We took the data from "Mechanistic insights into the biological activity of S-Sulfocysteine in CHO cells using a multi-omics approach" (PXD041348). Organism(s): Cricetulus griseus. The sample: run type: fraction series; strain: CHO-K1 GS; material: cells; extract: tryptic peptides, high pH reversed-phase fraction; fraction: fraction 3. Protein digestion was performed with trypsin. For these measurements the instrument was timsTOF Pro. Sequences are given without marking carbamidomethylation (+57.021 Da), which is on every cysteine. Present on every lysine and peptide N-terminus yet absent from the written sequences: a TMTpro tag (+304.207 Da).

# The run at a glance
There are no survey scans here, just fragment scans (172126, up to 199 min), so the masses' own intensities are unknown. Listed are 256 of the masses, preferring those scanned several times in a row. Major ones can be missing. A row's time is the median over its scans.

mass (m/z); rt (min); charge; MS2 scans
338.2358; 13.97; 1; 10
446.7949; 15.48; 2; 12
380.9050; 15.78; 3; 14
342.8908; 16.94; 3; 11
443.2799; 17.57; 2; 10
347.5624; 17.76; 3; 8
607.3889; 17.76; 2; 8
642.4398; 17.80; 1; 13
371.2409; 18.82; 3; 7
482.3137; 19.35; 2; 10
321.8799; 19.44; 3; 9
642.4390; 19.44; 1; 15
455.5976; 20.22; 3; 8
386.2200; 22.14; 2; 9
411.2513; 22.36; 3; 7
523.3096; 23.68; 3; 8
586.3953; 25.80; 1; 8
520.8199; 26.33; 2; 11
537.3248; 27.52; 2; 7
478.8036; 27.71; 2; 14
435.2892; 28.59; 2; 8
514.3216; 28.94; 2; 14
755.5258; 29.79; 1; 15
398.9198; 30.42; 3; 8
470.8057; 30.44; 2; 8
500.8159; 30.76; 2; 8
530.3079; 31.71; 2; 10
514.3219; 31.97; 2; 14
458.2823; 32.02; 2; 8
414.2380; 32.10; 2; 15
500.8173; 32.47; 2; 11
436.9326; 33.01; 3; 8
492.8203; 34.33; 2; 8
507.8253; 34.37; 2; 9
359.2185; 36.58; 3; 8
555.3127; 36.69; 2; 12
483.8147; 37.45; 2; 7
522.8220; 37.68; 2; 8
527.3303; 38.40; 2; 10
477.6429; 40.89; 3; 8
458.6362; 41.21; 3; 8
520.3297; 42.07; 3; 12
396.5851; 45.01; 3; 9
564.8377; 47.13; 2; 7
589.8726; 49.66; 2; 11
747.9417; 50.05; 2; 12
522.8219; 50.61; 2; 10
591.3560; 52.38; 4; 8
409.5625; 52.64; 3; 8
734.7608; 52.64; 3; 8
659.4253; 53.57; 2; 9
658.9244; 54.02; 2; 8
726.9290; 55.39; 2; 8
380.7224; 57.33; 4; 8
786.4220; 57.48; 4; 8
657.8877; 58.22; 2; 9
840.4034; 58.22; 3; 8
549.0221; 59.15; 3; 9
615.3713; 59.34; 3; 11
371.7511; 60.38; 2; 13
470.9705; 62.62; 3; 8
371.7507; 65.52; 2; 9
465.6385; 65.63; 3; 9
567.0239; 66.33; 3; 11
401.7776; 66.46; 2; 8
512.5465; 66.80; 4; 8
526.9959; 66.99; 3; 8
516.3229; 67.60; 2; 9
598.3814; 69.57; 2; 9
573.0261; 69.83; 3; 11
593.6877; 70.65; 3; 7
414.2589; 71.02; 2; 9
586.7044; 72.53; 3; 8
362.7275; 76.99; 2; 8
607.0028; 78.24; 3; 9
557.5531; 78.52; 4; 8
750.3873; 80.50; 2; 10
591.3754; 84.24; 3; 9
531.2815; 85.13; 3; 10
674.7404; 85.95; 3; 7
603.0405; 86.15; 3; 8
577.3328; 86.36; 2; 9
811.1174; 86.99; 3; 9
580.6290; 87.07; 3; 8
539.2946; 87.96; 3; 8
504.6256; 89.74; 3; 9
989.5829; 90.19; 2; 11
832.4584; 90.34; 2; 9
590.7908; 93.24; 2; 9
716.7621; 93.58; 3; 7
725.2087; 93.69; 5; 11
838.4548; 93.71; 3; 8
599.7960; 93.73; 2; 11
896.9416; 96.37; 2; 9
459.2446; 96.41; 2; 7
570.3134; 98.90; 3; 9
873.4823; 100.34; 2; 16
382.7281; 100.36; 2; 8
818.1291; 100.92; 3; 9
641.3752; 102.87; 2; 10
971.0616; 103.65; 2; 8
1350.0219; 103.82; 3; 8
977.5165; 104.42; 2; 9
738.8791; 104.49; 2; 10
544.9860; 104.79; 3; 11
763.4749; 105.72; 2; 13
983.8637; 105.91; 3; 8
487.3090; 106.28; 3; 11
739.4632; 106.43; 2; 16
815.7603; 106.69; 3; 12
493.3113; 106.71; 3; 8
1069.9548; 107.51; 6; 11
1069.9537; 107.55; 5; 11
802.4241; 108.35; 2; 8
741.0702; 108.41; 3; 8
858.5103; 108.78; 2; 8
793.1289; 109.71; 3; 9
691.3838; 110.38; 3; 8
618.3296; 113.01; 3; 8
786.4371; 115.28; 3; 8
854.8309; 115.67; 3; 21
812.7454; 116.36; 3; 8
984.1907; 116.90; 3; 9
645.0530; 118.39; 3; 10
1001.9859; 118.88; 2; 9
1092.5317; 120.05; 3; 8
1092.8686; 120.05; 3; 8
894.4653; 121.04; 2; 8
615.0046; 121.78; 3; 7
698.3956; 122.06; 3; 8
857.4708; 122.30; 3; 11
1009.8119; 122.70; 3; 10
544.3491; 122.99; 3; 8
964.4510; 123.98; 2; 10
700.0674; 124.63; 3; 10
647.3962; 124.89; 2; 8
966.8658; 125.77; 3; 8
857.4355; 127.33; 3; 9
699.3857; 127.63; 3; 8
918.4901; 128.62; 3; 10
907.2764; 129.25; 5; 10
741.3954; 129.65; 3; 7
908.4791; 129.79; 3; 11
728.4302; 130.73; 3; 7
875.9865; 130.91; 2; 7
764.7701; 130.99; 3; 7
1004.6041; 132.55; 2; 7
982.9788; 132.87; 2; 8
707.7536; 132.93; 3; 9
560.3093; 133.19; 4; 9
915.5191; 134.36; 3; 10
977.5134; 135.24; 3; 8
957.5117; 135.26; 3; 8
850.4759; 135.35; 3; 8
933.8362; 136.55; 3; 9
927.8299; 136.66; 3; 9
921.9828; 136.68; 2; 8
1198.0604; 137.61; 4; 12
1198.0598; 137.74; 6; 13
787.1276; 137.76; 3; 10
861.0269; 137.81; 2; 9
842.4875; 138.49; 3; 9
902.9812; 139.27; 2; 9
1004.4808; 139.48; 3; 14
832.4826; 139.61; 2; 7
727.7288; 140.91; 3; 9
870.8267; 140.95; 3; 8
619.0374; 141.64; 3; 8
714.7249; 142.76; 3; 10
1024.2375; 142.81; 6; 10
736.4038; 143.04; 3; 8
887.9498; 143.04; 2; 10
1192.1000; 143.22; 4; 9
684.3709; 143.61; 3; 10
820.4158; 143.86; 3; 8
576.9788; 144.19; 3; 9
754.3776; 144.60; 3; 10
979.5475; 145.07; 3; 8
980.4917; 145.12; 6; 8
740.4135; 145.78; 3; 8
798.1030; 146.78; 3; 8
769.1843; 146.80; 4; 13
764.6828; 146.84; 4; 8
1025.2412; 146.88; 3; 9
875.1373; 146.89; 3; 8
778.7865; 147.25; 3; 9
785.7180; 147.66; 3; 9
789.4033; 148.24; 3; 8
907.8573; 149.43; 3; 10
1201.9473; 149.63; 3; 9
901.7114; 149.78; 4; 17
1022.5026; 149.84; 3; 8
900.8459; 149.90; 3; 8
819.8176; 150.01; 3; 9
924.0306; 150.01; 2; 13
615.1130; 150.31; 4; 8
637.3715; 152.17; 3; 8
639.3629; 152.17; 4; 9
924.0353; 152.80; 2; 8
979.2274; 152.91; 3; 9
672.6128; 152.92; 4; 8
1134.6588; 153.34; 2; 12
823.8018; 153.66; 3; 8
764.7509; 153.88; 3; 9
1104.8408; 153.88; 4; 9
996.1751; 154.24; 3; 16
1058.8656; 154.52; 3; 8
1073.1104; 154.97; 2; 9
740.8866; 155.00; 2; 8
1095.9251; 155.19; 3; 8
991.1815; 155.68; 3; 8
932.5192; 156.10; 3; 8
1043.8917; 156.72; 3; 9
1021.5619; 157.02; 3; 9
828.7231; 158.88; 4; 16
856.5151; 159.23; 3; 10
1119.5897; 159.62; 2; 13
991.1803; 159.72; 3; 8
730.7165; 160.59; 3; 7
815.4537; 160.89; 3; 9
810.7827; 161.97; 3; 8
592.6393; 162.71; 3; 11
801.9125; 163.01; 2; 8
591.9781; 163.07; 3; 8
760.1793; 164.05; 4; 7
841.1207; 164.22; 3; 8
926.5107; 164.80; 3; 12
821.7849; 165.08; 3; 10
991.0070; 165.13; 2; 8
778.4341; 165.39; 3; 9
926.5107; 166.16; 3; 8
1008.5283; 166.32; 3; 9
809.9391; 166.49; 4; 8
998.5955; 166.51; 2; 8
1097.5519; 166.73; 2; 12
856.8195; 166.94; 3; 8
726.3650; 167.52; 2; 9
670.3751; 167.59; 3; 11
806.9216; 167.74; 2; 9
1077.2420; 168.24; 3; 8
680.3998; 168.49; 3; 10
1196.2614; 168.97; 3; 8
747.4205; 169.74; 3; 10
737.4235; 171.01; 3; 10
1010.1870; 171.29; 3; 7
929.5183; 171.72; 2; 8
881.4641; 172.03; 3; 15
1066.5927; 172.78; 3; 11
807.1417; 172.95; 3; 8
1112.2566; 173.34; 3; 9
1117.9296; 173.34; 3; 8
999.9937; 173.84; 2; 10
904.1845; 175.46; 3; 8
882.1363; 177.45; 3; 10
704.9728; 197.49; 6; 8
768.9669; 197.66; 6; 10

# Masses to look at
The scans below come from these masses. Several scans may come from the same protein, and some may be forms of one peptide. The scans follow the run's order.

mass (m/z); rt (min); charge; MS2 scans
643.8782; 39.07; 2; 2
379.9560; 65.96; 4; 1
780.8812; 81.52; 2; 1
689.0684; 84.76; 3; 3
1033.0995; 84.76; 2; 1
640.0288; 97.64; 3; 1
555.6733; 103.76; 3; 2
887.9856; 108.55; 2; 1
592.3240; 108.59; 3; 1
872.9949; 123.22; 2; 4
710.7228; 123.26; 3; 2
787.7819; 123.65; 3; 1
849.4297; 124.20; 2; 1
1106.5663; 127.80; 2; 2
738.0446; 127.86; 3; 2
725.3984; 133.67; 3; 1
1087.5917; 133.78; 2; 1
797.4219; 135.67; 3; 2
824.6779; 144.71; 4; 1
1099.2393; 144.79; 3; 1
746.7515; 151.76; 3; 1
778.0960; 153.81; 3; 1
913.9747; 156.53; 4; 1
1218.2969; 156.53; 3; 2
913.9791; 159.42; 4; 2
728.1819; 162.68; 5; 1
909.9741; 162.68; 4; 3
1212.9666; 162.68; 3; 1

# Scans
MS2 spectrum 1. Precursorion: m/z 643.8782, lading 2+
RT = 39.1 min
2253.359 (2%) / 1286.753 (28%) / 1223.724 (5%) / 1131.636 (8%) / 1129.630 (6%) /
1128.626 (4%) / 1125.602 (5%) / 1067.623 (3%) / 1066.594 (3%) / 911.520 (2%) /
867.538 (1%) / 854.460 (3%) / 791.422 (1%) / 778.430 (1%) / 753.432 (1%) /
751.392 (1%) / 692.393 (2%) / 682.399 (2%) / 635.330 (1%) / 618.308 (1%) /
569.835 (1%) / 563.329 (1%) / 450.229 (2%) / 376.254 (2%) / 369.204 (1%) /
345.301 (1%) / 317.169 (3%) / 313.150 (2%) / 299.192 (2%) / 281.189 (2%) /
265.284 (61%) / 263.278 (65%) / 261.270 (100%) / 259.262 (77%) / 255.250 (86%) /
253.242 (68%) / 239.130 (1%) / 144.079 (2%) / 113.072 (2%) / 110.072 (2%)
Annotation:
y4: 682.399
y5 +A: 753.432
y7 +GT: 911.520
b1 +A: 376.254
b5: 692.393
Plausible peptides:
  AGTASSGK 55%
  another sequence or form 45%

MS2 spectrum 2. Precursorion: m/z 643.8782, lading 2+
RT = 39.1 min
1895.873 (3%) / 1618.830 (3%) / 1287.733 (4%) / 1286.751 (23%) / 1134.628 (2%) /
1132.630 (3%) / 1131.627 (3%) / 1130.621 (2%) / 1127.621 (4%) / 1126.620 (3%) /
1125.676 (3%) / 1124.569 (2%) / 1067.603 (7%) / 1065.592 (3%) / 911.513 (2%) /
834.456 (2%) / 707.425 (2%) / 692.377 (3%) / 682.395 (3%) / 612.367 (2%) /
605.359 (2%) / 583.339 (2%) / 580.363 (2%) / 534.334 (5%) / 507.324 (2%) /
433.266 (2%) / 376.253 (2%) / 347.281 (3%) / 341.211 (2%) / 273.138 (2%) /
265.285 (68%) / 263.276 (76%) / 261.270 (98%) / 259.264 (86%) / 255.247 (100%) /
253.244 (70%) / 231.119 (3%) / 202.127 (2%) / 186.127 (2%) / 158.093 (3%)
Annotation:
y4: 682.395
y7 +GTA: 911.513
b1 +A: 376.253
b2 +G: 433.266
b4 +TA: 605.359
b5 +S: 692.377
precursor: 1286.751
Plausible peptides:
  AGTASSGK 45%
  another sequence or form 55%

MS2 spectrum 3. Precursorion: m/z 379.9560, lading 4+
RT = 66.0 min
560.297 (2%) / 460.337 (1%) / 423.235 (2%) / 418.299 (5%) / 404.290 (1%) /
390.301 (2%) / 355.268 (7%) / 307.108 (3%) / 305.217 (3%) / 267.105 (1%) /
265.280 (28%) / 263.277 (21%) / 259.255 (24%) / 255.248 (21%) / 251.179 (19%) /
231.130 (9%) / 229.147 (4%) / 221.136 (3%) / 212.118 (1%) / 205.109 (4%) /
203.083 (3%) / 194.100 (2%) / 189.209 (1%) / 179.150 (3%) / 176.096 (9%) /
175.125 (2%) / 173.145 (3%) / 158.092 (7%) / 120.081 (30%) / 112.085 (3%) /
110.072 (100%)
Annotation:
y3 +FTR: 423.235
y3^2: 212.118
y4 +H: 560.297
b1 +L: 418.299
y1-NH3: 158.092
a1: 390.301
imm(H): 110.072
imm(F): 120.081
intact tag: 305.217
Plausible peptides:
  LHICEHFTR 90%

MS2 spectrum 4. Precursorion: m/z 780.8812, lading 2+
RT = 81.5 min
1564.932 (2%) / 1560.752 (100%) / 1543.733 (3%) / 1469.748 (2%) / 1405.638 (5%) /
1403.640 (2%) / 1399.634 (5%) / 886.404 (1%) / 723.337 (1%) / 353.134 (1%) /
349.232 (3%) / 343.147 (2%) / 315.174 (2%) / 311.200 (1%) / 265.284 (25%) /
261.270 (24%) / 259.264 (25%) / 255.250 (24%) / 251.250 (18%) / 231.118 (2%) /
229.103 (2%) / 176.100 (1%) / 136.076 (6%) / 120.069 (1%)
Annotation:
b4: 723.337
b5 +Y: 886.404
precursor: 1560.752
imm(Y): 136.076
Plausible peptides:
  GNCSYLNCLR 60%
  another sequence or form 40%

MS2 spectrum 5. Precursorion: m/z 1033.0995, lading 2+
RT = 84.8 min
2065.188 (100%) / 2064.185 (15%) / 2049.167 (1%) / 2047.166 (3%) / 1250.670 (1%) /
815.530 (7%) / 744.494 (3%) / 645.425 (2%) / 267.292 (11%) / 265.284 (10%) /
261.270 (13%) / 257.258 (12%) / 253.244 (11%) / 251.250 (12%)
Annotation:
y11: 1250.670
b3 +QVL: 645.425
b4 +V: 744.494
b5 +A: 815.530
precursor: 2065.188
Plausible peptides:
  QVLVAPGNAGTASSGK 60%
  another sequence or form 40%

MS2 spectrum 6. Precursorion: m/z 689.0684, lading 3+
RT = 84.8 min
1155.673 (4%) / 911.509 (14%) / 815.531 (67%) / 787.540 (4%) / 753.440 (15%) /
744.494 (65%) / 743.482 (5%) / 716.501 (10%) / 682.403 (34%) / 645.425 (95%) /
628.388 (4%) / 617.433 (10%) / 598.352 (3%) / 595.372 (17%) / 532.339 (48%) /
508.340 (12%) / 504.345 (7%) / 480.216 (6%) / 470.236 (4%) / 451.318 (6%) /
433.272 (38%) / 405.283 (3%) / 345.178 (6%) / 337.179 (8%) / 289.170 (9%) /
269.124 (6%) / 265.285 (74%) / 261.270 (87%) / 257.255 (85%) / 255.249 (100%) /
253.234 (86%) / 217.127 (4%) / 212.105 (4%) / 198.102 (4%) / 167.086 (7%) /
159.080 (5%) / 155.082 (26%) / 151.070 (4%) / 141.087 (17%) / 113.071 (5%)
Annotation:
y1 +K: 451.318
y2 +G: 508.340
y3 +S: 595.372
y4 +S: 682.403
y5 +A: 753.440
y7 +GT: 911.509
b1 +Q: 433.272
b2 +V: 532.339
b3 +L: 645.425
b4 +V: 744.494
b5 +A: 815.531
a2: 504.345
a3: 617.433
a4: 716.501
internal PG: 155.082
internal PGN: 269.124
Plausible peptides:
  QVLVAPGNAGTASSGK 99%

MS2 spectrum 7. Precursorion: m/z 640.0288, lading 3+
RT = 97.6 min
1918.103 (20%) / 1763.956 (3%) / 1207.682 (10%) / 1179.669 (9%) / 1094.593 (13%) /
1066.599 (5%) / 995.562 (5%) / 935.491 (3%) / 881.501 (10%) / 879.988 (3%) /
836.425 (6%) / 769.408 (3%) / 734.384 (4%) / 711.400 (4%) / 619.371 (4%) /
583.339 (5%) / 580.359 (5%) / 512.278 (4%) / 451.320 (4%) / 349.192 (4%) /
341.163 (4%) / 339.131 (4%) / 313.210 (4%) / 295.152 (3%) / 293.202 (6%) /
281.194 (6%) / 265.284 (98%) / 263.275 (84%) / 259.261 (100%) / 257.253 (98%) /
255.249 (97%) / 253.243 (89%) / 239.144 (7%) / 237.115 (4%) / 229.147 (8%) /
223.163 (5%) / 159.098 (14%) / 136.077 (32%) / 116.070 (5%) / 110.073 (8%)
Annotation:
y1 +K: 451.320
y2 +E: 580.359
y3 +M: 711.400
y8: 1179.669
b6^2: 512.278
b7 +A: 1094.593
b8 +L: 1207.682
b10^2 +ME: 734.384
b4-NH3: 836.425
b5-NH3: 935.491
a7: 1066.599
imm(Y): 136.077
Plausible peptides:
  YRDNVAALMEK 90%

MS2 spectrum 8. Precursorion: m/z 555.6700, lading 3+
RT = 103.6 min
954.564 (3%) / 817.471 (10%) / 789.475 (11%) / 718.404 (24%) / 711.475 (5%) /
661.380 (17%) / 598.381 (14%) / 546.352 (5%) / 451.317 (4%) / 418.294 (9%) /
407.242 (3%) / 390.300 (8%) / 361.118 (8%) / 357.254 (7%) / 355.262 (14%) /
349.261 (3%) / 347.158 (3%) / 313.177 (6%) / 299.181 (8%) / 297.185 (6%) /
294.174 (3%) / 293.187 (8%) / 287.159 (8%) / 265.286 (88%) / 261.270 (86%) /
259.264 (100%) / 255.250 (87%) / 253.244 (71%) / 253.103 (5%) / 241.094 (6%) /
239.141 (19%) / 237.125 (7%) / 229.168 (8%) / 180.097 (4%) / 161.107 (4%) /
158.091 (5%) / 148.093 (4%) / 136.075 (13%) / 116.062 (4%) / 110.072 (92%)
Annotation:
y1 +K: 451.317
y2 +F: 598.381
y3 +I: 711.475
b1 +L: 418.294
b2 +Q: 546.352
b3 +D: 661.380
b4 +G: 718.404
b5 +V: 817.471
a1: 390.300
a5: 789.475
imm(H): 110.072
Plausible peptides:
  LQDGVHIFK 99%

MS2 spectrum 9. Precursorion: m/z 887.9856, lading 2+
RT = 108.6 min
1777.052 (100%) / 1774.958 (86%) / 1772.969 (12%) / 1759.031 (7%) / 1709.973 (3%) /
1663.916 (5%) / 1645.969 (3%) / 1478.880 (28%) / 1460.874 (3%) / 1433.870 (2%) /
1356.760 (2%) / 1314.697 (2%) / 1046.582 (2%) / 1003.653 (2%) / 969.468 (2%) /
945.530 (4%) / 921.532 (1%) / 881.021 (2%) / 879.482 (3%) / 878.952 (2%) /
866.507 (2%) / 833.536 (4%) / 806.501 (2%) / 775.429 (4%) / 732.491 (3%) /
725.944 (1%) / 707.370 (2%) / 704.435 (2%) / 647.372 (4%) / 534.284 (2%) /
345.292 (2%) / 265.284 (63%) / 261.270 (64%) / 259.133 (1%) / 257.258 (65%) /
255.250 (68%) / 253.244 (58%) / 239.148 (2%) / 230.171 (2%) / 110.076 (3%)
Annotation:
y4: 806.501
y5 +D: 921.532
b3 +CEL: 707.370
b5 +FD: 969.468
precursor-NH3^2: 879.482
precursor: 1774.958
Plausible peptides:
  CELFDQNLK 90%

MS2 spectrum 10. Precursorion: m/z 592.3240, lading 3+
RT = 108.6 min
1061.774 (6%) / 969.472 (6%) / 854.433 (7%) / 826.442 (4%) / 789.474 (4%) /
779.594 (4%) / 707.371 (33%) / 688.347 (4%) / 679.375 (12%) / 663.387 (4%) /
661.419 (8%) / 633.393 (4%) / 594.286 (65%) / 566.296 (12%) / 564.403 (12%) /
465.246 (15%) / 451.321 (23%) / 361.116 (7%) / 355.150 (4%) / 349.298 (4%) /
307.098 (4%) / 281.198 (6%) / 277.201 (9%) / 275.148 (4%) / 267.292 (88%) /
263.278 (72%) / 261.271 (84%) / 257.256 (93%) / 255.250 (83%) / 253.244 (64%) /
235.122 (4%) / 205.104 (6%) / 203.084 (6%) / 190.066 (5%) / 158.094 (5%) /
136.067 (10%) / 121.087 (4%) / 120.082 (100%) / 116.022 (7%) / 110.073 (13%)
Annotation:
y1 +K: 451.321
y2 +L: 564.403
b1 +C: 465.246
b2 +E: 594.286
b3 +L: 707.371
b4 +F: 854.433
b5 +D: 969.472
y3-NH3: 661.419
y4-NH3: 789.474
a2: 566.296
a3: 679.375
a4: 826.442
imm(F): 120.082
imm(F)+i: 121.087
Plausible peptides:
  CELFDQNLK 99%

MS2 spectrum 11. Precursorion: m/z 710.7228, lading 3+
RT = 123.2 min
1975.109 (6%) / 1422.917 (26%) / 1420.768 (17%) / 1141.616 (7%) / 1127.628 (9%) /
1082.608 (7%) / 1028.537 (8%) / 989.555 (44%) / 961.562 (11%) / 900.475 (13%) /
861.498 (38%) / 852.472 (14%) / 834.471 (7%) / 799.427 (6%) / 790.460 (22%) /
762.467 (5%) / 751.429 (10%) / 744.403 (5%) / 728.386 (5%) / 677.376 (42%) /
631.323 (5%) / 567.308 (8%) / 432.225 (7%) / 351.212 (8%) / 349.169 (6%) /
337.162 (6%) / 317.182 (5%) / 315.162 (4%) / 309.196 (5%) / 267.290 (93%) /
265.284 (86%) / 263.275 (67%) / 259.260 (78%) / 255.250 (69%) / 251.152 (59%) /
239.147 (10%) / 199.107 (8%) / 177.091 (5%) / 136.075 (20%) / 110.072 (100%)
Annotation:
y6: 728.386
y7 +A: 799.427
y8 +T: 900.475
y9 +Q: 1028.537
y10 +L: 1141.616
b2 +FD: 567.308
b4 +IA: 751.429
b5 +T: 852.472
y11-NH3^2: 631.323
b5-H2O: 834.471
imm(H): 110.072
Plausible peptides:
  FDIATHLQTAPELVDR 99%

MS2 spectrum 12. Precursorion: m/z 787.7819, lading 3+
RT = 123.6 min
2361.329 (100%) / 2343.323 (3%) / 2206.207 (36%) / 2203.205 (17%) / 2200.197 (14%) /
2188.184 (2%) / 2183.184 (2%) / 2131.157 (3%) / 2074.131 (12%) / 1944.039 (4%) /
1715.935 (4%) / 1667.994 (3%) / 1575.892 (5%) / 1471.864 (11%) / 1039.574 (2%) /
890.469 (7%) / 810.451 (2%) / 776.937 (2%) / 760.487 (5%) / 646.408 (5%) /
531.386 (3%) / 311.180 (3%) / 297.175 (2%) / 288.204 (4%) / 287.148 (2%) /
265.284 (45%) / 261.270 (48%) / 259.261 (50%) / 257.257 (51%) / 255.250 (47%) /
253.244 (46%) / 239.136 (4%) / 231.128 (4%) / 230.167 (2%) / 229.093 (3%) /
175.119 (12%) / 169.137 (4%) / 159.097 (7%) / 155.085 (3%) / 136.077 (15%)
Annotation:
y1 +R: 175.119
y2 +L: 288.204
y7: 890.469
y10^2 +TEK: 776.937
y11 +Y: 1715.935
y13 +LD: 1944.039
b2 +LL: 531.386
b3 +D: 646.408
b6 +YTE: 1039.574
b7 +K: 1471.864
b9 +PV: 1667.994
b12 +YQD: 2074.131
precursor: 2361.329
imm(Y): 136.077
Plausible peptides:
  LLDYTEKPVYQDLR 90%

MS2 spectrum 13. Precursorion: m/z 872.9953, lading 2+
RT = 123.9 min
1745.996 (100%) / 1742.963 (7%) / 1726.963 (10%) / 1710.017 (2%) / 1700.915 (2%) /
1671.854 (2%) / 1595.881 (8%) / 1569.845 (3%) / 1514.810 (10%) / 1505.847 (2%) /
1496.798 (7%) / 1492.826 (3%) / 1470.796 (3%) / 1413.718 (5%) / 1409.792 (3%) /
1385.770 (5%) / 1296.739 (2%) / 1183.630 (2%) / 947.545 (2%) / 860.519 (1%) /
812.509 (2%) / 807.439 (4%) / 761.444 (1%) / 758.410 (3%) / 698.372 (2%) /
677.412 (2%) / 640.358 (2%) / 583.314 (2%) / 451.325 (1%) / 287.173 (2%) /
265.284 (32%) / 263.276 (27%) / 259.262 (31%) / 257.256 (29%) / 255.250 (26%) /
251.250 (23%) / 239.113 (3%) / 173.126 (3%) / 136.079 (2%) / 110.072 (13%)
Annotation:
b5: 761.444
b6 +V: 860.519
b7 +S: 947.545
b12: 1514.810
b13^2 +V: 807.439
b11-H2O^2: 698.372
b12-H2O: 1496.798
b13-H2O: 1595.881
imm(H): 110.072
Plausible peptides:
  ISNAAVSITDHTVL 75%
  another sequence or form 25%

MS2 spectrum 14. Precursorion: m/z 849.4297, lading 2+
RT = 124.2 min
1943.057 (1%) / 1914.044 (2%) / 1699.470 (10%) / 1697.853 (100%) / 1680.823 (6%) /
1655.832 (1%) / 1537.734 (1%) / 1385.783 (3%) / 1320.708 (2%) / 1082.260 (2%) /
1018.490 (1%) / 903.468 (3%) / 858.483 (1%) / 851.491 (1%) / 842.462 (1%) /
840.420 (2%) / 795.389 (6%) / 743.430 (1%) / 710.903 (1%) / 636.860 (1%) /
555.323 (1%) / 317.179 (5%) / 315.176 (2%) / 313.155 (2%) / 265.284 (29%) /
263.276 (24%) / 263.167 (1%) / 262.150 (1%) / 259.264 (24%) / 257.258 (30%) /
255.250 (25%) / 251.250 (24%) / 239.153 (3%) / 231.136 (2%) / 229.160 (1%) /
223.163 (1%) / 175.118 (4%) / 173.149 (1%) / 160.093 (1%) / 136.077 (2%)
Annotation:
y1 +R: 175.118
y2 +S: 262.150
y7: 903.468
y8 +D: 1018.490
b4: 795.389
precursor-H2O^2: 840.420
precursor: 1697.853
Plausible peptides:
  NNFDWIINDSR 90%

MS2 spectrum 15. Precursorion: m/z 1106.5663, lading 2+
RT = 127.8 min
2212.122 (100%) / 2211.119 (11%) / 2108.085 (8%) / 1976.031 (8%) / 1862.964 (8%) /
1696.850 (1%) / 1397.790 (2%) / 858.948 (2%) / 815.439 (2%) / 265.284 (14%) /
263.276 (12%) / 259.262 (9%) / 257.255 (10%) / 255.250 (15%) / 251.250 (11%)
Annotation:
b7: 1397.790
b11: 1862.964
b12 +I: 1976.031
precursor: 2212.122
Plausible peptides:
  AFTKPEDACSFIMS 60%
  another sequence or form 40%

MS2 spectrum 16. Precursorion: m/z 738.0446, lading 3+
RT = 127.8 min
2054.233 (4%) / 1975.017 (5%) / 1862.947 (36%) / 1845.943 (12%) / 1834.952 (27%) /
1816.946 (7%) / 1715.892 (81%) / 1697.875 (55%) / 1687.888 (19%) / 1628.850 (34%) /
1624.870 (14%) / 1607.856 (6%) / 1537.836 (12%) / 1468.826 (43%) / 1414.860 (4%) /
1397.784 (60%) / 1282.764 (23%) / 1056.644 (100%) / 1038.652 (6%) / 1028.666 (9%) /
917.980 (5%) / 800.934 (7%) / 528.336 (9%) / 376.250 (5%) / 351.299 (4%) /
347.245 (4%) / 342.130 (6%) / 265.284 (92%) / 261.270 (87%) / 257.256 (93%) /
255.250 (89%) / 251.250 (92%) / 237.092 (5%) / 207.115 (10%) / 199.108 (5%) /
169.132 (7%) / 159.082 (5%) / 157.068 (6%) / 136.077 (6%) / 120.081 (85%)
Annotation:
y2 +MS: 237.092
b1 +A: 376.250
b6: 1282.764
b7 +D: 1397.784
b8 +A: 1468.826
b9 +C: 1628.850
b10 +S: 1715.892
b11 +F: 1862.947
b4-H2O: 1038.652
b10-H2O: 1697.875
b11-NH3: 1845.943
a10: 1687.888
a11: 1834.952
internal PED: 342.130
imm(F): 120.081
Plausible peptides:
  AFTKPEDACSFIMS 99%

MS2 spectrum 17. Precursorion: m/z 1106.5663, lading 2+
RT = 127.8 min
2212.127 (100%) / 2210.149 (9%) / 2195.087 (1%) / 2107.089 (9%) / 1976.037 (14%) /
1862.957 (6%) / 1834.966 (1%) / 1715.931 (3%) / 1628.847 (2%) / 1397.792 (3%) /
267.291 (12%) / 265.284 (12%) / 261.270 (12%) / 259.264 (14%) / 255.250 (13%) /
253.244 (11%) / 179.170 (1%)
Same neutral mass as scan 16, at another charge and at about the same time. Recurring here: that scan's b7, b9 and b11.
Annotation:
b7: 1397.792
b9 +AC: 1628.847
b11 +SF: 1862.957
b12 +I: 1976.037
b13 +M: 2107.089
a11: 1834.966
precursor: 2212.127
Plausible peptides:
  AFTKPEDACSFIMS 90%

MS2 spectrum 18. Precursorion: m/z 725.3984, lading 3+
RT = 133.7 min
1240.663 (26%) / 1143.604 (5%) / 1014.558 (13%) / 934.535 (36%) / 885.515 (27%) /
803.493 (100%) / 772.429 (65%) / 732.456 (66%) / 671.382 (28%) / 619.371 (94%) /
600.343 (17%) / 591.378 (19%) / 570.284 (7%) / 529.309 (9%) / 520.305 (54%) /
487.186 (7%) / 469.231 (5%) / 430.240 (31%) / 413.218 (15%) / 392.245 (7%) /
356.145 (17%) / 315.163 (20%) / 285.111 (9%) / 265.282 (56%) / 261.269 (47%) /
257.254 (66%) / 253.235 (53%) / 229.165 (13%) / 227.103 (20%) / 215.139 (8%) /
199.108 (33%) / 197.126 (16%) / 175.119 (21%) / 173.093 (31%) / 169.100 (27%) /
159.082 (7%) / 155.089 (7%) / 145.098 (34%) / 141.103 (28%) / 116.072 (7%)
Annotation:
y1 +R: 175.119
y4 +PAS: 430.240
y5 +V: 529.309
y6 +A: 600.343
y7 +A: 671.382
y8 +T: 772.429
y9 +I: 885.515
y10 +E: 1014.558
y11 +E: 1143.604
y12 +P: 1240.663
b1 +S: 392.245
b2 +Q: 520.305
b3 +V: 619.371
b4 +L: 732.456
b5 +A: 803.493
b6 +M: 934.535
y4-NH3: 413.218
a3: 591.378
internal TA-CO: 145.098
internal TA: 173.093
internal PE-CO: 199.108
internal IT: 215.139
internal PE: 227.103
internal PEE: 356.145
internal PEEI: 469.231
internal MPEE: 487.186
Plausible peptides:
  SQVLAMPEEITAAVPASR 99%

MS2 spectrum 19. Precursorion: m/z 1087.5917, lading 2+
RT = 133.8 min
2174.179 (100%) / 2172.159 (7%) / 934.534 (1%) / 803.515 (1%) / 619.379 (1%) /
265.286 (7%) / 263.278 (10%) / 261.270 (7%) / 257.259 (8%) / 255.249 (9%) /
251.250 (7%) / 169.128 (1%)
Annotation:
b3 +SQV: 619.379
b6 +LAM: 934.534
precursor: 2174.179
Plausible peptides:
  SQVLAMPEEITAAVPASR 60%
  another sequence or form 40%

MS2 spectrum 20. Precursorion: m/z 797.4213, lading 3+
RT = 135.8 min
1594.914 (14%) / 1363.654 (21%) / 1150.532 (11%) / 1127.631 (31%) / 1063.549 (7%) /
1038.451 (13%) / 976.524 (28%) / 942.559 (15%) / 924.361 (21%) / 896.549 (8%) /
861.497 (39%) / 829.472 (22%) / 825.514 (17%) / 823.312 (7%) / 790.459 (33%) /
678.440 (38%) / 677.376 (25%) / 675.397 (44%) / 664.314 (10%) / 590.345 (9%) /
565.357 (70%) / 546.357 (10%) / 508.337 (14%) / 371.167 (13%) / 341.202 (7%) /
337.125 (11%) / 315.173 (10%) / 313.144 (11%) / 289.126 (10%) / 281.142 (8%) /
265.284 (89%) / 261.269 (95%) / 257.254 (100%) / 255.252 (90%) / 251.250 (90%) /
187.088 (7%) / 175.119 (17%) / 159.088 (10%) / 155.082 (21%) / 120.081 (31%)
Annotation:
y2 +GK: 508.337
y3 +G: 565.357
y4 +L: 678.440
y5 +F: 825.514
y6 +A: 896.549
b3 +VAD: 590.345
b4 +S: 677.376
b5 +I: 790.459
b6 +A: 861.497
b7 +D: 976.524
b8 +S: 1063.549
b11 +GQD: 1363.654
imm(F): 120.081
Plausible peptides:
  VADSIADSGQDMAFLGGK 99%

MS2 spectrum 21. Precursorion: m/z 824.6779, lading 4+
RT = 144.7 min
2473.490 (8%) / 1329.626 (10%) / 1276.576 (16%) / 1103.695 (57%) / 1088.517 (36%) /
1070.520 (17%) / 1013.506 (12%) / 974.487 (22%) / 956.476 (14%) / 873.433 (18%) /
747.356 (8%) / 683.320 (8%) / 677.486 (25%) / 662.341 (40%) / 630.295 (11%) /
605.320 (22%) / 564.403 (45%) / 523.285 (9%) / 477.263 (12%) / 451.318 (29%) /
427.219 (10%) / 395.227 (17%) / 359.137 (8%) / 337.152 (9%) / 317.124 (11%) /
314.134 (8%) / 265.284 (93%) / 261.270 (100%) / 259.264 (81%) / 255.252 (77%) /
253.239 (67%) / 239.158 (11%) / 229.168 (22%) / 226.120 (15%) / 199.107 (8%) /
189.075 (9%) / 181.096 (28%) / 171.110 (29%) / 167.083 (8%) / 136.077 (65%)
Annotation:
y1 +K: 451.318
y2 +L: 564.403
y3 +L: 677.486
y7: 1103.695
b2 +GD: 477.263
b3 +Q: 605.320
b4 +G: 662.341
b6 +PN: 873.433
b7 +T: 974.487
b9 +GG: 1088.517
b11 +MG: 1276.576
b7-H2O: 956.476
b9-H2O: 1070.520
internal PT-H2O: 181.096
internal PT: 199.107
internal PQ: 226.120
internal PTD: 314.134
internal GMGA: 317.124
internal CPT: 359.137
internal PTDL: 427.219
internal PTPQV: 523.285
imm(Y): 136.077
Plausible peptides:
  GDQGPNTGGMGAYCPTPQVPTDLLLK 90%

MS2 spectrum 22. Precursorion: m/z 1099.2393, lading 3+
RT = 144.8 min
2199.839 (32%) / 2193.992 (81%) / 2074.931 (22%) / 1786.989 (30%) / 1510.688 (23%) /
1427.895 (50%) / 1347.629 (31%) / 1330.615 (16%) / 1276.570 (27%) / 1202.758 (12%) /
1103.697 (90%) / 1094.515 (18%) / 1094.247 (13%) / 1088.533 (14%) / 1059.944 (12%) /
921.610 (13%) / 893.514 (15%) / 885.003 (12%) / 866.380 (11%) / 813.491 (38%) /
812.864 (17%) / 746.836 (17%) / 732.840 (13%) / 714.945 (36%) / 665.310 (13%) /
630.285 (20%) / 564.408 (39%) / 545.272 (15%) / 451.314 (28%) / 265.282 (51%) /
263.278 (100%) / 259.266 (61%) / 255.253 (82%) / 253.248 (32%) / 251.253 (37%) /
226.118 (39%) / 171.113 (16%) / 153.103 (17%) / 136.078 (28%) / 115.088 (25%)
Same neutral mass as scan 21, in a different charge state and at about the same time. The peaks in common include that scan's b9, b11, y1, y2 and y7.
Annotation:
y1 +K: 451.314
y2 +L: 564.408
y7: 1103.697
y8 +V: 1202.758
y10 +PQ: 1427.895
y12^2 +PT: 813.491
y13^2 +C: 893.514
b9: 1088.533
b11 +MG: 1276.570
b12 +A: 1347.629
b13 +Y: 1510.688
y13-NH3^2: 885.003
b12-NH3: 1330.615
imm(Y): 136.078
Plausible peptides:
  GDQGPNTGGMGAYCPTPQVPTDLLLK 90%

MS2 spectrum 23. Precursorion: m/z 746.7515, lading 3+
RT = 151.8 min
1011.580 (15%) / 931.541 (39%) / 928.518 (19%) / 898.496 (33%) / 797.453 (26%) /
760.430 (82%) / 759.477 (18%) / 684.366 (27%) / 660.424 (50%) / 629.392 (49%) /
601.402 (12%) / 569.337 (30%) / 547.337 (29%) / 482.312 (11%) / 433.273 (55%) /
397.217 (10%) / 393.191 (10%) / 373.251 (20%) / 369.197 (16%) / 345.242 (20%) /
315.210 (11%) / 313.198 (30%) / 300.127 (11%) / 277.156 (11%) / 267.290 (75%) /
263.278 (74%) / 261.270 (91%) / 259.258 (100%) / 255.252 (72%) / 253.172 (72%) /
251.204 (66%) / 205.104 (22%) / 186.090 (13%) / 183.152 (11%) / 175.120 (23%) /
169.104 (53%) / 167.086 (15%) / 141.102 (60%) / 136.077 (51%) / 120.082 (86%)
Annotation:
y1 +R: 175.120
y4 +PPL: 482.312
y5 +S: 569.337
y6 +D: 684.366
y7 +L: 797.453
y8 +T: 898.496
y9 +L: 1011.580
b1 +Q: 433.273
b3 +PV: 629.392
b4 +M: 760.430
b6 +PA: 928.518
a3: 601.402
Plausible peptides:
  QPVMPAVEALTLDSPPLR 99%

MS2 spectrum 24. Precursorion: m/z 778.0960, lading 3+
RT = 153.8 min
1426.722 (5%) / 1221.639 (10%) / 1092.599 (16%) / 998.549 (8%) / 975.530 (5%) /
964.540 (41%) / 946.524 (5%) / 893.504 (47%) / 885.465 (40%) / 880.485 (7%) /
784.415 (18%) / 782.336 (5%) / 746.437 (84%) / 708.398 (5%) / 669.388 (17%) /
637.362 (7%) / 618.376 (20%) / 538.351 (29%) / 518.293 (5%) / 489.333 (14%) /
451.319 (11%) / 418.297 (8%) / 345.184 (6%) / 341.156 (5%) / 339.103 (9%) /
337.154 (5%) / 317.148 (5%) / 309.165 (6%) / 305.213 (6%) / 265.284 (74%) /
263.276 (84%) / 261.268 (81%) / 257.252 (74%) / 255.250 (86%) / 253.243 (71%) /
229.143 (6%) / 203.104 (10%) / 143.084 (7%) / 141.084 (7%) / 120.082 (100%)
Annotation:
y1 +K: 451.319
y2 +S: 538.351
y3 +M: 669.388
y4 +D: 784.415
y5 +T: 885.465
y6 +I: 998.549
b1 +L: 418.297
b2 +A: 489.333
b3 +E: 618.376
b4 +Q: 746.437
b5 +F: 893.504
b6 +A: 964.540
b8 +AG: 1092.599
b9 +E: 1221.639
b6-H2O: 946.524
imm(F): 120.082
intact tag: 305.213
Plausible peptides:
  LAEQFAAGEIITDMSK 99%

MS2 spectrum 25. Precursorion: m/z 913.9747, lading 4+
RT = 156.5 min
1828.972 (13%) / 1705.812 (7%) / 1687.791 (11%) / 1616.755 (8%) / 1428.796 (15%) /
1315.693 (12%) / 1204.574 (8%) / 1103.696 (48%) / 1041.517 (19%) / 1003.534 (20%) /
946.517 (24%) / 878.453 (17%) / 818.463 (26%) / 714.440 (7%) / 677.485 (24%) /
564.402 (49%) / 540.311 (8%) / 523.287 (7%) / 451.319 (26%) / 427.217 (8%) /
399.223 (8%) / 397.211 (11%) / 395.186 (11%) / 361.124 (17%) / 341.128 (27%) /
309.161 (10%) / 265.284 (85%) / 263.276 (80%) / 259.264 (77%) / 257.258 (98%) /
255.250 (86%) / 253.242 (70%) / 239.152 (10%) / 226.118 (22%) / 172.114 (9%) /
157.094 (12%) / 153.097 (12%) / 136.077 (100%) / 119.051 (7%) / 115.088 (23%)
Compared with scan 22, the neutral mass is about 357.17 Da heavier. Shared peaks include scan 22's y1, y2 and y7.
Annotation:
y1 +K: 451.319
y2 +L: 564.402
y3 +L: 677.485
y7: 1103.696
y10^2 +PQV: 714.440
b5: 818.463
b6 +Q: 946.517
b7 +G: 1003.534
b14-NH3: 1616.755
b15-NH3: 1687.791
internal PTDL: 427.217
internal PTPQV: 523.287
imm(Y): 136.077
Plausible peptides:
  LLDGDQGPNTGGM[Oxidation]GAYCPTPQVPTDLLLK 90%

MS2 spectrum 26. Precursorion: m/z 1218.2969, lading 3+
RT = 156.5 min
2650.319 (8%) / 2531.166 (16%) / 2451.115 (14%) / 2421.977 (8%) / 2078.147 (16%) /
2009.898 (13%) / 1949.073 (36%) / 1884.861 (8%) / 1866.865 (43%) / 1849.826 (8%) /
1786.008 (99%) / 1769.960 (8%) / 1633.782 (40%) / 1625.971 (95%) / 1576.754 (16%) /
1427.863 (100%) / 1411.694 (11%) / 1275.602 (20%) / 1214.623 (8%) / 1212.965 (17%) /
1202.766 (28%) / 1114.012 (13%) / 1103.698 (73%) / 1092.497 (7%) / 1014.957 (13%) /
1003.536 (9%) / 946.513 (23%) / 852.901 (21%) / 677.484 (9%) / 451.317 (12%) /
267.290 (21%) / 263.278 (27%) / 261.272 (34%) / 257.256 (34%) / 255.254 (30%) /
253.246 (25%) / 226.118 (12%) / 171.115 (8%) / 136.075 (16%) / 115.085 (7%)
The same neutral mass as scan 25, at another charge and at about the same time. Recurring here: that scan's b6, b7, y1, y3 and y7.
Annotation:
y1 +K: 451.317
y3 +LL: 677.484
y7: 1103.698
y8 +V: 1202.766
y10 +PQ: 1427.863
y12 +PT: 1625.971
y13 +C: 1786.008
y14 +Y: 1949.073
y22: 2650.319
b6: 946.513
b7 +G: 1003.536
b9 +PN: 1214.623
b13: 1576.754
b14 +G: 1633.782
b21: 2451.115
b12-H2O: 1411.694
b17-H2O: 2009.898
internal PQ: 226.118
imm(Y): 136.075
Plausible peptides:
  LLDGDQGPNTGGM[Oxidation]GAYCPTPQVPTDLLLK 90%

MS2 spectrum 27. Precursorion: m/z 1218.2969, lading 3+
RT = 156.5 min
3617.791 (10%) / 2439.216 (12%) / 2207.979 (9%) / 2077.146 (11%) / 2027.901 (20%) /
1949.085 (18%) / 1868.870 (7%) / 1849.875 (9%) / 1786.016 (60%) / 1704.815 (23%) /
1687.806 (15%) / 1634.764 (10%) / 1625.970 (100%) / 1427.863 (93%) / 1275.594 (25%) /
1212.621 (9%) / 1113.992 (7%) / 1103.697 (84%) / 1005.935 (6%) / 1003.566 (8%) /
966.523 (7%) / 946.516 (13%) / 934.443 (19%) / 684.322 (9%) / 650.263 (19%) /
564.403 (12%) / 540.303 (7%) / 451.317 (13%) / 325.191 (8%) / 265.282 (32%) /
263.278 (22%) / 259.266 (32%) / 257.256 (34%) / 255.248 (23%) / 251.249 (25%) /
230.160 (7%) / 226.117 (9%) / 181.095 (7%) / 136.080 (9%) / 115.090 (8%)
Same precursor as scan 26 and at about the same time. Recurring here: scan 26's b6, y1, y7, y10, y12, y13 and y14.
Annotation:
y1 +K: 451.317
y2 +L: 564.403
y7: 1103.697
y10 +PQV: 1427.863
y12 +PT: 1625.970
y13 +C: 1786.016
y14 +Y: 1949.085
y16 +GA: 2077.146
y20: 2439.216
b6: 946.516
b15: 1704.815
b17 +YC: 2027.901
y14-NH3^2: 966.523
b15-NH3: 1687.806
b16-H2O: 1849.875
b19-H2O: 2207.979
precursor-NH3^3: 1212.621
internal PQ: 226.117
internal PTDLL: 540.303
Plausible peptides:
  LLDGDQGPNTGGM[Oxidation]GAYCPTPQVPTDLLLK 90%

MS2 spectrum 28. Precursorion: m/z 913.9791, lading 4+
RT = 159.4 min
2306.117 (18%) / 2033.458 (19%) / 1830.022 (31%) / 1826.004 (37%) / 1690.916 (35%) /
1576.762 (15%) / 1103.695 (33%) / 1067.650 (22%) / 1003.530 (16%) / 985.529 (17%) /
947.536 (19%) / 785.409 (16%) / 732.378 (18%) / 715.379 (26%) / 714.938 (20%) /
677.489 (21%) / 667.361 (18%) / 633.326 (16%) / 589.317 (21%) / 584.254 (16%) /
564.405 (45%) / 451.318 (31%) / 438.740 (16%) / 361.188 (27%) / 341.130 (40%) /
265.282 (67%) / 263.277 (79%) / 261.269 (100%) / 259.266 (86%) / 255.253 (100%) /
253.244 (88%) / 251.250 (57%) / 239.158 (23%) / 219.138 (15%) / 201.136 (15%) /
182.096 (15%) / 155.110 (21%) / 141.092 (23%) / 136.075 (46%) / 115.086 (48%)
Same precursor as scan 25, but 3 min later. The peaks in common include scan 25's b7, y1, y2, y3 and y7.
Annotation:
y1 +K: 451.318
y2 +L: 564.405
y3 +L: 677.489
y7: 1103.695
b7: 1003.530
b13: 1576.762
b7-H2O: 985.529
imm(Y): 136.075
Plausible peptides:
  LLDGDQGPNTGGM[Oxidation]GAYCPTPQVPTDLLLK 60%
  another sequence or form 40%

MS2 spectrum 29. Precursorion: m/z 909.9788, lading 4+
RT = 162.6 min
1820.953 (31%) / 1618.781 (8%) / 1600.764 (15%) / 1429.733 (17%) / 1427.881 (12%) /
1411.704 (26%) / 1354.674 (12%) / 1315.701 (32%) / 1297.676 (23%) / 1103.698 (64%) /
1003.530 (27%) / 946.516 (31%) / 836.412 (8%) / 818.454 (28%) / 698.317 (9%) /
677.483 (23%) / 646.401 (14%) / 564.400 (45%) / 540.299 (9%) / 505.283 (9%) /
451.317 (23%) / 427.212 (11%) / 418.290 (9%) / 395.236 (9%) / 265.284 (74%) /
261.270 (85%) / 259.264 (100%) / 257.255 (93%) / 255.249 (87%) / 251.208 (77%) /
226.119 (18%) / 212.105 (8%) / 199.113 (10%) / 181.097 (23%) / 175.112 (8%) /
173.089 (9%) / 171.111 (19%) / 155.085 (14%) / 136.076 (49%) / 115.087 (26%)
Compared with scan 26, the neutral mass is about 15.98 Da lighter. The peaks in common include scan 26's b6, b7, y1, y3, y7 and y10.
Annotation:
y1 +K: 451.317
y2 +L: 564.400
y3 +L: 677.483
y7: 1103.698
y10 +PQV: 1427.881
b3 +LLD: 646.401
b5 +GD: 818.454
b6 +Q: 946.516
b7 +G: 1003.530
b10 +PNT: 1315.701
b12 +GG: 1429.733
b10-H2O: 1297.676
b11-H2O: 1354.674
b12-H2O: 1411.704
b14-NH3: 1600.764
internal PTDLL: 540.299
imm(Y): 136.076
Plausible peptides:
  LLDGDQGPNTGGMGAYCPTPQVPTDLLLK 90%

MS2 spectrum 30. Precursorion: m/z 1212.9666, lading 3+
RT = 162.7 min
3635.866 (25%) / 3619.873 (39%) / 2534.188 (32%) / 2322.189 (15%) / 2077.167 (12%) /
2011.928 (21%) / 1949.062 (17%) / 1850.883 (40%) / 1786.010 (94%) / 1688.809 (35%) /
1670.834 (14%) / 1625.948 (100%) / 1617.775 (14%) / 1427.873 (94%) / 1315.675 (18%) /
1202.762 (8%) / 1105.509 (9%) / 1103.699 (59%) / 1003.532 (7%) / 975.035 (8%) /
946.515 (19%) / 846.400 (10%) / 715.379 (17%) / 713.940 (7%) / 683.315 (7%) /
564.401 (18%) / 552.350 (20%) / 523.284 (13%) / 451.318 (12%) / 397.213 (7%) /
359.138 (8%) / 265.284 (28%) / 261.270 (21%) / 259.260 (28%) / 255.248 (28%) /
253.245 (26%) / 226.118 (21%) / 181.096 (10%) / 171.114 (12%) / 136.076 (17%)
The same neutral mass as scan 29, in a different charge state and at about the same time. Shared peaks include scan 29's b6, b7, b10, y1, y2, y7 and y10.
Annotation:
y1 +K: 451.318
y2 +L: 564.401
y7: 1103.699
y7^2: 552.350
y8 +V: 1202.762
y10 +PQ: 1427.873
y13 +CPT: 1786.010
y14 +Y: 1949.062
y14^2: 975.035
y19: 2322.189
b6: 946.515
b7 +G: 1003.532
b10 +PNT: 1315.675
b14: 1617.775
b15 +A: 1688.809
b22: 2534.188
internal PQ: 226.118
internal CPT: 359.138
internal PTPQV: 523.284
imm(Y): 136.076
Plausible peptides:
  LLDGDQGPNTGGMGAYCPTPQVPTDLLLK 90%

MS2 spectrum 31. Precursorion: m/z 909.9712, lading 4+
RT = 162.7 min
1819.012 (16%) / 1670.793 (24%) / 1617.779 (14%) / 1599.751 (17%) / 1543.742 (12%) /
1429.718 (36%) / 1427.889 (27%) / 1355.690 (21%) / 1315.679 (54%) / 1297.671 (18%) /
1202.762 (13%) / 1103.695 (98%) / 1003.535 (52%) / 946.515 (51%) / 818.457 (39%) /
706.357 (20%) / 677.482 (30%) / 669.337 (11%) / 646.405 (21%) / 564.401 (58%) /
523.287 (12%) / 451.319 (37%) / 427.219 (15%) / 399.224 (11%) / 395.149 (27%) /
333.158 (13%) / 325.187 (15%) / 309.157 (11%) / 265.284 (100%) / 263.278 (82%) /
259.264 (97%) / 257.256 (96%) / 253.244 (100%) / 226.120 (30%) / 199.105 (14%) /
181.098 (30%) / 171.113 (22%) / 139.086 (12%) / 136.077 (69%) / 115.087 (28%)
Same neutral mass as scan 30, in a different charge state and at about the same time. Recurring here: scan 30's b7, b10, b14, y1, y2, y7, y8 and y10.
Annotation:
y1 +K: 451.319
y2 +L: 564.401
y3 +L: 677.482
y7: 1103.695
y8 +V: 1202.762
y10 +PQ: 1427.889
b3 +LLD: 646.405
b5 +GD: 818.457
b6 +Q: 946.515
b7 +G: 1003.535
b10 +PNT: 1315.679
b12 +GG: 1429.718
b14 +MG: 1617.779
b10-H2O: 1297.671
b13-NH3: 1543.742
b14-H2O: 1599.751
b15-H2O: 1670.793
internal PT-CO: 171.113
internal PT-H2O: 181.098
internal PT: 199.105
internal PQ: 226.120
internal PQV: 325.187
internal PTDL: 427.219
internal PTPQV: 523.287
imm(Y): 136.077
Plausible peptides:
  LLDGDQGPNTGGMGAYCPTPQVPTDLLLK 90%

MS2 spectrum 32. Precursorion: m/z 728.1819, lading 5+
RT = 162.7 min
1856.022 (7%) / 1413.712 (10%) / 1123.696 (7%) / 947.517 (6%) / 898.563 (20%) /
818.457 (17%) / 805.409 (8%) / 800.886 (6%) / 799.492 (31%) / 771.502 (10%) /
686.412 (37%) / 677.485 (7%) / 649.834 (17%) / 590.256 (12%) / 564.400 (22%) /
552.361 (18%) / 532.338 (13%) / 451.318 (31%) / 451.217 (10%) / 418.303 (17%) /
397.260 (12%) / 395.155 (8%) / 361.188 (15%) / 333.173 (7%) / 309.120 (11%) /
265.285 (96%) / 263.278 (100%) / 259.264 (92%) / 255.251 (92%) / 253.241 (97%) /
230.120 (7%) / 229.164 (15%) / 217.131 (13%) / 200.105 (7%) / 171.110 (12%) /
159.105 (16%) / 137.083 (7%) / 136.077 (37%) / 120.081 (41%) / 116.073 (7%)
Same neutral mass as scan 30, in a different charge state and at about the same time. The peaks in common include scan 30's y1, y2 and y7^2.
Annotation:
y1 +K: 451.318
y2 +L: 564.400
y3 +L: 677.485
y7^2: 552.361
b1 +L: 418.303
b5: 818.457
imm(Y): 136.077
Plausible peptides:
  LLDGDQGPNTGGMGAYCPTPQVPTDLLLK 60%
  another sequence or form 40%

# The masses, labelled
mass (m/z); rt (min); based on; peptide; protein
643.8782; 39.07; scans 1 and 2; AGTASSGK (uncertain); Gart, if the peptide is right
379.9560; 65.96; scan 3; LHICEHFTR; Zc3hav1
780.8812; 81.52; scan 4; GNCSYLNCLR (uncertain); Zc3hav1, if the peptide is right
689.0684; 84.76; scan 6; QVLVAPGNAGTASSGK; Gart
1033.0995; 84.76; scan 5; QVLVAPGNAGTASSGK (uncertain); Gart, if the peptide is right
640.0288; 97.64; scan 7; YRDNVAALMEK; Vrk1
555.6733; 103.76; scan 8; LQDGVHIFK; Utp11
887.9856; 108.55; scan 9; CELFDQNLK; Trappc4
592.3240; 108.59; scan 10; CELFDQNLK; Trappc4
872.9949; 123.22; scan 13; ISNAAVSITDHTVL (uncertain); Gart, if the peptide is right
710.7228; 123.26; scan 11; FDIATHLQTAPELVDR; Utp11
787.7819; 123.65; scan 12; LLDYTEKPVYQDLR; Vrk1
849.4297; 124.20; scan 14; NNFDWIINDSR; Zc3hav1
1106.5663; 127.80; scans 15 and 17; AFTKPEDACSFIMS; Gart
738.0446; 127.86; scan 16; AFTKPEDACSFIMS; Gart
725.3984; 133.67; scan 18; SQVLAMPEEITAAVPASR; Zc3hav1
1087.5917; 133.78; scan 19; SQVLAMPEEITAAVPASR (uncertain); Zc3hav1, if the peptide is right
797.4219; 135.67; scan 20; VADSIADSGQDMAFLGGK; Zc3hav1
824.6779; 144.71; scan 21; GDQGPNTGGMGAYCPTPQVPTDLLLK; Gart
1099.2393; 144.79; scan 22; GDQGPNTGGMGAYCPTPQVPTDLLLK; Gart
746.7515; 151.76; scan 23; QPVMPAVEALTLDSPPLR; Zc3hav1
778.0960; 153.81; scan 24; LAEQFAAGEIITDMSK; Vrk1
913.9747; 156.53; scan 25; LLDGDQGPNTGGM[Oxidation]GAYCPTPQVPTDLLLK; Gart
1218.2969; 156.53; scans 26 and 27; LLDGDQGPNTGGM[Oxidation]GAYCPTPQVPTDLLLK; Gart
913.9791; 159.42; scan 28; LLDGDQGPNTGGM[Oxidation]GAYCPTPQVPTDLLLK (uncertain); Gart, if the peptide is right
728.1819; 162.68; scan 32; LLDGDQGPNTGGMGAYCPTPQVPTDLLLK (uncertain); Gart, if the peptide is right
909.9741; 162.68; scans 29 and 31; LLDGDQGPNTGGMGAYCPTPQVPTDLLLK; Gart
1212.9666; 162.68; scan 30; LLDGDQGPNTGGMGAYCPTPQVPTDLLLK; Gart

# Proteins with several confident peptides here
- Scans 3, 14, 18, 20 and 23: 5 peptides of Zinc finger CCCH type, antiviral 1 (Zc3hav1, G3HH79). These scans cover residues 171-179, 437-454, 513-530, 782-799 and 884-894 of its 989 residues. Scans 4 and 19 may belong here too.
- Scans 6, 16, 17, 21, 22, 25, 26, 27, 29, 30 and 31: 4 peptides of Trifunctional purine biosynthetic protein adenosine-3 (Gart, G3GT56). These scans cover residues 29-44, 126-139 and 221-249 of its 1010 residues. Scans 1, 2, 5, 13, 15, 28 and 32 may belong here too.
- Scans 7, 12 and 24: 3 peptides of Serine/threonine-protein kinase VRK1 (Vrk1, A0A8C2M2U9). These scans cover residues 19-34, 278-288 and 308-321 of its 443 residues.
- Scans 8 and 11: 2 peptides of U3 small nucleolar RNA-associated protein 11 (Utp11, G3HE02). These scans cover residues 75-83 and 149-164 of its 253 residues.